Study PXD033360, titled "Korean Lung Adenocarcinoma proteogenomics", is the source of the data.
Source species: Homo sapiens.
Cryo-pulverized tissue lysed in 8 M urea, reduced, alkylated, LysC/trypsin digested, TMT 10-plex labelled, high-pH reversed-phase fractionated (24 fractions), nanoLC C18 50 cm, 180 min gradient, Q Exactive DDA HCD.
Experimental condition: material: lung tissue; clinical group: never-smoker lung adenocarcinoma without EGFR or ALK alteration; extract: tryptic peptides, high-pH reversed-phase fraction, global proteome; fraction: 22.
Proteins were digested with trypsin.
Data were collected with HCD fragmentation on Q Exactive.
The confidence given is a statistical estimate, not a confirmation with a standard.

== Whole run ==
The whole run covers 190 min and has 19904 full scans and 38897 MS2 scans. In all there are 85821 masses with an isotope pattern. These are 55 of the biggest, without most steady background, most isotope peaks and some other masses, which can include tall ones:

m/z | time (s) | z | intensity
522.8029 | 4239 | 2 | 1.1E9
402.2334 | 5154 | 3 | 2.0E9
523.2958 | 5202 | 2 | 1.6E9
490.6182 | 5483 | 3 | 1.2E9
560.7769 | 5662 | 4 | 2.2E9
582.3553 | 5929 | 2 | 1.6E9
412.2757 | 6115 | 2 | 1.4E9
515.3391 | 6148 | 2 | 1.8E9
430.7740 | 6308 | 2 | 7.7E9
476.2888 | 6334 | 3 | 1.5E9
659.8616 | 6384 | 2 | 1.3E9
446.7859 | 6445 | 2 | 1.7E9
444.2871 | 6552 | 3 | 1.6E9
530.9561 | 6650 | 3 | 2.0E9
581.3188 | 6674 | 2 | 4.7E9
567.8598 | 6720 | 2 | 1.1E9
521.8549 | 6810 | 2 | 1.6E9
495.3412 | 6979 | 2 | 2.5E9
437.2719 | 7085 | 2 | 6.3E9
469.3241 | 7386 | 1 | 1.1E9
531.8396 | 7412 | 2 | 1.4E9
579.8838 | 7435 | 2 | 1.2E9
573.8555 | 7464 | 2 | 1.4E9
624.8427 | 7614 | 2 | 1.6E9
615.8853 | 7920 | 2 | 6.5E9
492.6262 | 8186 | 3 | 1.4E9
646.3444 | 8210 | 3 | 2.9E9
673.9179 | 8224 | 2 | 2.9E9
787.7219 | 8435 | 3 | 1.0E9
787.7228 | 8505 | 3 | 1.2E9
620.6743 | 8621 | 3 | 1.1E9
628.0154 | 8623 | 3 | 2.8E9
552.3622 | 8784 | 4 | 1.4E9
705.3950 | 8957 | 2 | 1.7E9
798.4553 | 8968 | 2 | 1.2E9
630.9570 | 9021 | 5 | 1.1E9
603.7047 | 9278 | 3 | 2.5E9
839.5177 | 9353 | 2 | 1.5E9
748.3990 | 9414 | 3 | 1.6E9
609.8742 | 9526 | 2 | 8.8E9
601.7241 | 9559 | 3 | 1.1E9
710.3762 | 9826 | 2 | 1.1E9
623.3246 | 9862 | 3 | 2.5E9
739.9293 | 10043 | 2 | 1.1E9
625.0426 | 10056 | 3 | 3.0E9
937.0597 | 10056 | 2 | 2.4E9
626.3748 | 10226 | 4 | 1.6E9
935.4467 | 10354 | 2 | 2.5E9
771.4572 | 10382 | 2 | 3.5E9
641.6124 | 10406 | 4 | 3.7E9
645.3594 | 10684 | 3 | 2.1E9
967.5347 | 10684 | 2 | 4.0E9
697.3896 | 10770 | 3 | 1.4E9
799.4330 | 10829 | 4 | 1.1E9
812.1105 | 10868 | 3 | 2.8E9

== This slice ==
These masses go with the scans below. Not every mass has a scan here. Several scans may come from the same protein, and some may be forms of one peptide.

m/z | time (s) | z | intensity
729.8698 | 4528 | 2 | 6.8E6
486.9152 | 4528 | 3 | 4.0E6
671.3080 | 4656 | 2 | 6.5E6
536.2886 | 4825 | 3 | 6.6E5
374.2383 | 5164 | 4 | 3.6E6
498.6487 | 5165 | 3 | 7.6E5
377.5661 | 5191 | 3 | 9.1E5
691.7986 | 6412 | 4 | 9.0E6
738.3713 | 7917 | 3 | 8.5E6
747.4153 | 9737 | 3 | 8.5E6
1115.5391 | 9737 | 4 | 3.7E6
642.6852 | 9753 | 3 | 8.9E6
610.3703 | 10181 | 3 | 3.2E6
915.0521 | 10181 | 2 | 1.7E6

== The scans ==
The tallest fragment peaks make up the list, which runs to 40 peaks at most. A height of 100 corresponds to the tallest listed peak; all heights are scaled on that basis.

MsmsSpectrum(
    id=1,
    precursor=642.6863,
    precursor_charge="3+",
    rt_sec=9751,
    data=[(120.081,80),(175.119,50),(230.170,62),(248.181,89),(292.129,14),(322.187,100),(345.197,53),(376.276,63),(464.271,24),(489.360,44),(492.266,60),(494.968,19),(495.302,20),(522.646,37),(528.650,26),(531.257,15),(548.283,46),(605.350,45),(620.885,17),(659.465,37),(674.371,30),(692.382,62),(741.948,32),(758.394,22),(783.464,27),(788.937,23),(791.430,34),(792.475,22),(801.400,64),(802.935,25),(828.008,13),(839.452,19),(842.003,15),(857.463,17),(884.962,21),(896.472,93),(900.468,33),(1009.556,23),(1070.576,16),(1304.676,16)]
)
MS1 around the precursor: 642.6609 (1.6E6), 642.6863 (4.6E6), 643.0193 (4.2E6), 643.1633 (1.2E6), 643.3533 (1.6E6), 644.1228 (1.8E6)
Assigned peaks: 120.081 = F immonium, 175.119 = y1+, 230.170 = intact tag, 292.129 = SFG internal, 322.187 = y2+, 345.197 = b1+, 464.271 = a2+, 492.266 = b2+, 531.257 = y4-NH3+, 548.283 = y4+, 605.350 = b3+, 674.371 = b4-H2O+, 692.382 = b4+, 791.430 = y14++, 801.400 = y7-NH3+, 802.935 = b13++, 839.452 = b5+, 896.472 = b6+, 900.468 = y8-NH3+, 1009.556 = b7+, 1070.576 = y10-NH3+, 1304.676 = y12-NH3+
Suggested sequence: [TMT6plex]-DFISFGLVGGRPEFR
Confidence: 99%
From: Basement membrane-specific heparan sulfate proteoglycan core protein (HSPG2, P98160)

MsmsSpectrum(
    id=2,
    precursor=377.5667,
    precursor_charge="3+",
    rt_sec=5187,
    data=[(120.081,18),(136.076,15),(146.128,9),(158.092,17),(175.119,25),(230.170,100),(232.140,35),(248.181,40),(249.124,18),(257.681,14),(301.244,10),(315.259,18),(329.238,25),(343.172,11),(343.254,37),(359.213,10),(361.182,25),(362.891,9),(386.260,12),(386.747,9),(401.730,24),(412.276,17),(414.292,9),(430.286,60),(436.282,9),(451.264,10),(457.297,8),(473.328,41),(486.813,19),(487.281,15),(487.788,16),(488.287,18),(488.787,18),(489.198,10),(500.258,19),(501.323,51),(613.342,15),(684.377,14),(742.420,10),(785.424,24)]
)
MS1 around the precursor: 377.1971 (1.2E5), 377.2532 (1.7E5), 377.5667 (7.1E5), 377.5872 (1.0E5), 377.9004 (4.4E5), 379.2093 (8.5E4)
Assigned peaks: 158.092 = y1-NH3+, 175.119 = y1+, 230.170 = intact tag, 232.140 = y2+, 301.244 = a1+, 329.238 = b1+, 343.172 = y3-H2O+, 361.182 = y3+, 401.730 = y7++, 412.276 = b2-H2O+, 430.286 = b2+, 473.328 = a3+, 500.258 = y4-NH3+, 501.323 = b3+, 613.342 = y5-NH3+, 684.377 = y6-NH3+, 785.424 = y7-NH3+
Suggested sequence: [TMT6plex]-VTALREGR
Confidence: 99%
From: Basement membrane-specific heparan sulfate proteoglycan core protein (HSPG2, P98160)

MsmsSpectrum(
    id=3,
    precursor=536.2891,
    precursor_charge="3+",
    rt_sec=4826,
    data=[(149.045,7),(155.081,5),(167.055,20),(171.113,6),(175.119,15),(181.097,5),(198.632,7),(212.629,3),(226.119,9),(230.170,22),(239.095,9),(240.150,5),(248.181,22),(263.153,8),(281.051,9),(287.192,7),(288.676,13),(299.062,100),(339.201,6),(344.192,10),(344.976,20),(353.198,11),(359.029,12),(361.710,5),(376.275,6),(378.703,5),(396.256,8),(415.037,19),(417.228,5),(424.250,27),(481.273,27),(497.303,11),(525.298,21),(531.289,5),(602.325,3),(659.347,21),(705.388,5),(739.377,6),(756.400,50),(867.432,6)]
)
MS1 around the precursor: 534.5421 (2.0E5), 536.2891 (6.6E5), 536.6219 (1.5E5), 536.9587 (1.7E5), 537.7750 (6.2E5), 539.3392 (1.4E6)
Assigned peaks: 175.119 = y1+, 212.629 = b2++, 226.119 = PGA internal, 230.170 = intact tag, 263.153 = b3++, 287.192 = b1+, 339.201 = PGAL internal, 353.198 = b5-H2O++, 378.703 = y7++, 396.256 = a2+, 417.228 = b6-H2O++, 424.250 = b2+, 497.303 = a3+, 525.298 = b3+, 531.289 = y4+, 602.325 = y5+, 659.347 = y6+, 705.388 = b5-H2O+, 739.377 = y7-NH3+, 756.400 = y7+, 867.432 = y8-NH3+
Suggested sequence: [TMT6plex]-GHTPTQPGALNQ[Deamidated]R
Confidence: 85%
Lower-ranked matches: [TMT6plex]-GHTPTQPGALN[Deamidated]QR (10%)
From: Basement membrane-specific heparan sulfate proteoglycan core protein (HSPG2, P98160)

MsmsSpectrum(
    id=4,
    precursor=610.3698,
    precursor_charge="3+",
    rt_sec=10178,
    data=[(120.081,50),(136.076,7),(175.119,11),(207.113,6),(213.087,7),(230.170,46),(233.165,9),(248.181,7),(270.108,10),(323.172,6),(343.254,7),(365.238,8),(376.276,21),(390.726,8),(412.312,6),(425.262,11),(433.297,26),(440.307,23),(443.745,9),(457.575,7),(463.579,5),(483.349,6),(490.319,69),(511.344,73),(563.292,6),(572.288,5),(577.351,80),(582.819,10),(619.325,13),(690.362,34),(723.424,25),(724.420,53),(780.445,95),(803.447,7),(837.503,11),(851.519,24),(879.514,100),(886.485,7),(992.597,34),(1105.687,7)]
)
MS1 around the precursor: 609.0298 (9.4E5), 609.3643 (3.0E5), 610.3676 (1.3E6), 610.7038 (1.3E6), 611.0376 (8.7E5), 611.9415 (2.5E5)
Assigned peaks: 120.081 = F immonium, 213.087 = PD internal, 230.170 = intact tag, 270.108 = PDG internal, 376.276 = y1+, 412.312 = a2+, 433.297 = y2+, 440.307 = b2+, 483.349 = a3+, 490.319 = y3+, 511.344 = b3+, 577.351 = y4+, 723.424 = b5+, 724.420 = y5+, 780.445 = b6+, 837.503 = y6+, 851.519 = a7+, 879.514 = b7+, 992.597 = b8+, 1105.687 = b9+
Suggested sequence: [TMT6plex]-PLAPDGVLLFSGGK[TMT6plex]
Confidence: 99%
From: Basement membrane-specific heparan sulfate proteoglycan core protein (HSPG2, P98160)

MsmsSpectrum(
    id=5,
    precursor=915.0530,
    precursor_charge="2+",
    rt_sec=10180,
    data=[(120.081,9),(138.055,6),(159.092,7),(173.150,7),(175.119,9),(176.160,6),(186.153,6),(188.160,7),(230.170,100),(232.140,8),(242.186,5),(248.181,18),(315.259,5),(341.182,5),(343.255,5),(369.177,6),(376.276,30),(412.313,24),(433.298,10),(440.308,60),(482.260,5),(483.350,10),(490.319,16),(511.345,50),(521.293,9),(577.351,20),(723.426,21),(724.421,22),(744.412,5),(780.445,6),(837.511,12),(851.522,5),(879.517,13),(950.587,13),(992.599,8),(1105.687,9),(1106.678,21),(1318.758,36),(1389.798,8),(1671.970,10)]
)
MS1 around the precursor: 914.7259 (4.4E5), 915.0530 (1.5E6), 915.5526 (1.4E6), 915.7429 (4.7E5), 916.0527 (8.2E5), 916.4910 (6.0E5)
The same neutral mass as scan 4, at another charge and at about the same time. Shared peaks include that scan's b8+, b9+, y1+, y2+, y3+, y4+, y5+ and y6+.
Assigned peaks: 120.081 = F immonium, 230.170 = intact tag, 369.177 = PDGV internal, 376.276 = y1+, 412.313 = a2+, 433.298 = y2+, 440.308 = b2+, 482.260 = PDGVL internal, 483.350 = a3+, 490.319 = y3+, 511.345 = b3+, 577.351 = y4+, 723.426 = b5+, 724.421 = y5+, 780.445 = b6+, 837.511 = y6+, 851.522 = a7+, 879.517 = b7+, 950.587 = y7+, 992.599 = b8+, 1105.687 = b9+, 1106.678 = y9+, 1318.758 = y11+, 1389.798 = y12+
Suggested sequence: [TMT6plex]-PLAPDGVLLFSGGK[TMT6plex]
Confidence: 99%
From: Basement membrane-specific heparan sulfate proteoglycan core protein (HSPG2, P98160)

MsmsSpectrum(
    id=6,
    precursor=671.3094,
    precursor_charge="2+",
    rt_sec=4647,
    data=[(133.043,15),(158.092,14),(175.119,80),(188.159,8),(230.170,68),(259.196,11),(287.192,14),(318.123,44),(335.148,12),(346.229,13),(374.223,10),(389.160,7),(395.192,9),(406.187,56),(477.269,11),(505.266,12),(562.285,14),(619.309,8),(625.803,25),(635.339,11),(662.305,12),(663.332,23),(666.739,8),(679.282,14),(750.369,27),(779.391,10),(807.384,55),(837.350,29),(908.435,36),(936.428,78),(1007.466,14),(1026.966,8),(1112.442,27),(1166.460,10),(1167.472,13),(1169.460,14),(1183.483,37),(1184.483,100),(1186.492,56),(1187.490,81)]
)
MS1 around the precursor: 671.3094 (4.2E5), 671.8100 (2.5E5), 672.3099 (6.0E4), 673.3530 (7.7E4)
Assigned peaks: 133.043 = C(cam) immonium, 158.092 = y1-NH3+, 175.119 = y1+, 230.170 = intact tag, 259.196 = a1+, 287.192 = b1+, 318.123 = y2-NH3+, 335.148 = y2+, 346.229 = a2+, 374.223 = b2+, 389.160 = y3-NH3+, 406.187 = y3+, 477.269 = a3+, 505.266 = b3+, 562.285 = b4+, 635.339 = a5+, 662.305 = parent-H2O++, 663.332 = b5+, 679.282 = y6+, 750.369 = b6+, 779.391 = a7+, 807.384 = b7+, 837.350 = y8+, 908.435 = a8+, 936.428 = b8+, 1007.466 = b9+
Suggested sequence: [TMT6plex]-GSMGTSGEAC[Carbamidomethyl]R
Confidence: 99%
From: Basement membrane-specific heparan sulfate proteoglycan core protein (HSPG2, P98160)

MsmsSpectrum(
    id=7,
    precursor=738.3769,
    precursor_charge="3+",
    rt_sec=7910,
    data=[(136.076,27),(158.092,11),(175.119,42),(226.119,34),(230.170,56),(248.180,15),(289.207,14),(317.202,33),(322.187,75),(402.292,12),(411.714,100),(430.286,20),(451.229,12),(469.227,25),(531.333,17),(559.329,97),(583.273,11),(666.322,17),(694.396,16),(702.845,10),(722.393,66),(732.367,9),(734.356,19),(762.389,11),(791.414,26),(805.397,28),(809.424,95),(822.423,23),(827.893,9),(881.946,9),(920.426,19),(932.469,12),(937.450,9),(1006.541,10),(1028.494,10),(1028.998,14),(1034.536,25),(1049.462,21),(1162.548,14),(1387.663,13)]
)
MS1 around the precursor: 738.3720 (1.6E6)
Assigned peaks: 136.076 = Y immonium, 158.092 = y1-NH3+, 175.119 = y1+, 226.119 = y3++, 230.170 = intact tag, 289.207 = a1+, 317.202 = b1+, 322.187 = y2+, 402.292 = a2+, 411.714 = y7++, 430.286 = b2+, 451.229 = y3+, 469.227 = y8++, 531.333 = a3+, 559.329 = b3+, 583.273 = PQLED internal, 694.396 = a4+, 702.845 = y12++, 722.393 = b4+, 732.367 = parent-H2O+++, 734.356 = y6-NH3+, 791.414 = b5-H2O+, 805.397 = y7-NH3+, 809.424 = b5+, 822.423 = y7+, 827.893 = y14++, 881.946 = b14++, 920.426 = y8-NH3+, 937.450 = y8+, 1006.541 = a7+, 1034.536 = b7+, 1049.462 = y9-NH3+, 1162.548 = y10-NH3+, 1387.663 = y12-NH3+
Suggested sequence: [TMT6plex]-SIEYSPQLEDAGSREFR
Confidence: 90%
From: Basement membrane-specific heparan sulfate proteoglycan core protein (HSPG2, P98160)

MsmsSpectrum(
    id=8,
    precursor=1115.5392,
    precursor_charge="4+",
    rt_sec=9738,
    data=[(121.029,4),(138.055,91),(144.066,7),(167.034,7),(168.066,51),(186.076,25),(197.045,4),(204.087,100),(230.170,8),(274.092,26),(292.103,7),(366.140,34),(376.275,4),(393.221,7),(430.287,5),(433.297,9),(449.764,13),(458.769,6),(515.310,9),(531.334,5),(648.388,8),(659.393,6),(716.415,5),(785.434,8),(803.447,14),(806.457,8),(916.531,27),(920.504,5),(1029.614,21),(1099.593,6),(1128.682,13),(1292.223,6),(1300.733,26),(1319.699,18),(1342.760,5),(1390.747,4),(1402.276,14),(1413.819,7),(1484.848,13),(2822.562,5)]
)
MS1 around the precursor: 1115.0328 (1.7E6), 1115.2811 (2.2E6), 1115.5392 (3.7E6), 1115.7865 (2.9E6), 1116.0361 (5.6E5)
Assigned peaks: none made
Suggested sequence: unassigned

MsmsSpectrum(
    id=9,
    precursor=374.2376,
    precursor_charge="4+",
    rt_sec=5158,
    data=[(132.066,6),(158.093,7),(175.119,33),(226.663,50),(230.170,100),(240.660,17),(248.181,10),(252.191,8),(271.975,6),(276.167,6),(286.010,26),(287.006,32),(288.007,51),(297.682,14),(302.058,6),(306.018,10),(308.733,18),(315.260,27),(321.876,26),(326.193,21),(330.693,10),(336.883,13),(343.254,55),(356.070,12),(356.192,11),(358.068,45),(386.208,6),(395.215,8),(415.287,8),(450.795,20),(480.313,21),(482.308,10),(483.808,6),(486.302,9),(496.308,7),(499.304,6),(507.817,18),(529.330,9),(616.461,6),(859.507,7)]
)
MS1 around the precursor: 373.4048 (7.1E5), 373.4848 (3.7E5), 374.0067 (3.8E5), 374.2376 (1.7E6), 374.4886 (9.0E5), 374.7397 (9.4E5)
Assigned peaks: 158.093 = y1-NH3+, 175.119 = y1+, 230.170 = intact tag, 240.660 = b2++, 276.167 = y2+, 297.682 = b3++, 315.260 = a1+, 326.193 = b4++, 336.883 = b5+++, 343.254 = b1+, 356.192 = y3-NH3+, 450.795 = y6++, 480.313 = b2+, 486.302 = y4+, 496.308 = b5-NH3++, 499.304 = y7-NH3++, 507.817 = y7++, 529.330 = NGK[TMT6plex] internal
Suggested sequence: [TMT6plex]-LHNGK[TMT6plex]LPTR
Confidence: 99%
From: Basement membrane-specific heparan sulfate proteoglycan core protein (HSPG2, P98160)

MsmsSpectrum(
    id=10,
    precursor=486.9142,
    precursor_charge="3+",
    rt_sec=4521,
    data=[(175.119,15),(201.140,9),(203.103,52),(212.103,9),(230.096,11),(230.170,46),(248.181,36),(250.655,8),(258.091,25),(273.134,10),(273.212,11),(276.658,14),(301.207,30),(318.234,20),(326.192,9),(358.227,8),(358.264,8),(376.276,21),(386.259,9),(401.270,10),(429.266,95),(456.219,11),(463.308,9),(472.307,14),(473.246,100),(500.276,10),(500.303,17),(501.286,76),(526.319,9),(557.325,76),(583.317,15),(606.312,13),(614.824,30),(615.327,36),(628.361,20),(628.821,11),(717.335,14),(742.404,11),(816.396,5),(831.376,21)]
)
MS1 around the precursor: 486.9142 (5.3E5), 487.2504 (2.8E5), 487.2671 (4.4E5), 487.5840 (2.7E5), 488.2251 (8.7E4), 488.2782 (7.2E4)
Assigned peaks: 203.103 = y2+, 230.096 = PC[Carbamidomethyl]-CO internal, 230.170 = intact tag, 258.091 = PC[Carbamidomethyl] internal, 273.212 = a1+, 301.207 = b1+, 401.270 = a2+, 429.266 = b2+, 472.307 = a3+, 500.276 = b8++, 500.303 = b3+, 557.325 = b4+, 628.361 = b5+, 628.821 = b10++, 717.335 = y6+, 742.404 = b6+, 831.376 = y7+
Suggested sequence: [TMT6plex]-AQAGANTRPC[Carbamidomethyl]PS
Confidence: 99%
From: Basement membrane-specific heparan sulfate proteoglycan core protein (HSPG2, P98160)

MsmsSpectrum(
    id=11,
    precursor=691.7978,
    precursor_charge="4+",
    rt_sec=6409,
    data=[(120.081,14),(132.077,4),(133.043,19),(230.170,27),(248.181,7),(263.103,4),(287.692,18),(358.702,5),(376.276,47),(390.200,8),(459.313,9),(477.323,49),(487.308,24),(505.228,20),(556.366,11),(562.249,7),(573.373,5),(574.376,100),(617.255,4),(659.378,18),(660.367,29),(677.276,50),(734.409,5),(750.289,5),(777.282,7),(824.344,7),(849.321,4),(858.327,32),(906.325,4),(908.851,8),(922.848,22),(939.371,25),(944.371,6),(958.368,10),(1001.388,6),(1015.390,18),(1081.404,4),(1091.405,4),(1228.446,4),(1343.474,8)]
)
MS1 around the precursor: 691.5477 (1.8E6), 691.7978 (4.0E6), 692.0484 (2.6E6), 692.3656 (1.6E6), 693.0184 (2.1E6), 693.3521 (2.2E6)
Assigned peaks: 120.081 = F immonium, 133.043 = C(cam) immonium, 230.170 = intact tag, 263.103 = DF internal, 287.692 = y3++, 358.702 = y4-H2O++, 376.276 = y1+, 390.200 = b1+, 459.313 = y2-H2O+, 477.323 = y2+, 505.228 = b2+, 556.366 = y3-H2O+, 562.249 = b3+, 574.376 = y3+, 677.276 = b4+, 734.409 = y4+, 750.289 = b10++, 824.344 = b5+, 849.321 = b12-H2O++, 858.327 = b12++, 922.848 = b13++, 939.371 = b6+, 958.368 = b14++, 1015.390 = b15++, 1228.446 = b8+, 1343.474 = b9+
Suggested sequence: [TMT6plex]-C[Carbamidomethyl]DGDFDC[Carbamidomethyl]EDRTDEANC[Carbamidomethyl]PTK[TMT6plex] picked at isotope +1
Confidence: 99%
From: Basement membrane-specific heparan sulfate proteoglycan core protein (HSPG2, P98160)

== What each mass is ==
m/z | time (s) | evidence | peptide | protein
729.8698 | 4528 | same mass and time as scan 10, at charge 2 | [TMT6plex]-AQAGANTRPC[Carbamidomethyl]PS | HSPG2
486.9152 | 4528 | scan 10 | [TMT6plex]-AQAGANTRPC[Carbamidomethyl]PS | HSPG2
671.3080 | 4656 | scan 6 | [TMT6plex]-GSMGTSGEAC[Carbamidomethyl]R | HSPG2
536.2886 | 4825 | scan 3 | [TMT6plex]-GHTPTQPGALNQ[Deamidated]R (site uncertain) | HSPG2
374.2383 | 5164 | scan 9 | [TMT6plex]-LHNGK[TMT6plex]LPTR | HSPG2
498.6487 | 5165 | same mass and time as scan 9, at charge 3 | [TMT6plex]-LHNGK[TMT6plex]LPTR | HSPG2
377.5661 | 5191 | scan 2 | [TMT6plex]-VTALREGR | HSPG2
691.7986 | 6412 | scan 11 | [TMT6plex]-C[Carbamidomethyl]DGDFDC[Carbamidomethyl]EDRTDEANC[Carbamidomethyl]PTK[TMT6plex] picked at isotope +1 | HSPG2
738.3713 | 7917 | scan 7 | [TMT6plex]-SIEYSPQLEDAGSREFR | HSPG2
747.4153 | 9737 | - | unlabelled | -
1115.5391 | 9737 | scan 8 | unlabelled | -
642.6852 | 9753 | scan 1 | [TMT6plex]-DFISFGLVGGRPEFR | HSPG2
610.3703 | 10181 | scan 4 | [TMT6plex]-PLAPDGVLLFSGGK[TMT6plex] | HSPG2
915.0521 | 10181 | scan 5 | [TMT6plex]-PLAPDGVLLFSGGK[TMT6plex] | HSPG2

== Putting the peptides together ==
- Scans 1, 2, 3, 4, 5, 6, 7, 9, 10 and 11: 9 peptides of Basement membrane-specific heparan sulfate proteoglycan core protein (HSPG2, P98160). These scans cover residues 93-109, 344-362, 648-660, 883-893, 1809-1817, 3722-3736, 3959-3972, 4296-4303 and 4380-4391 of its 4391 residues.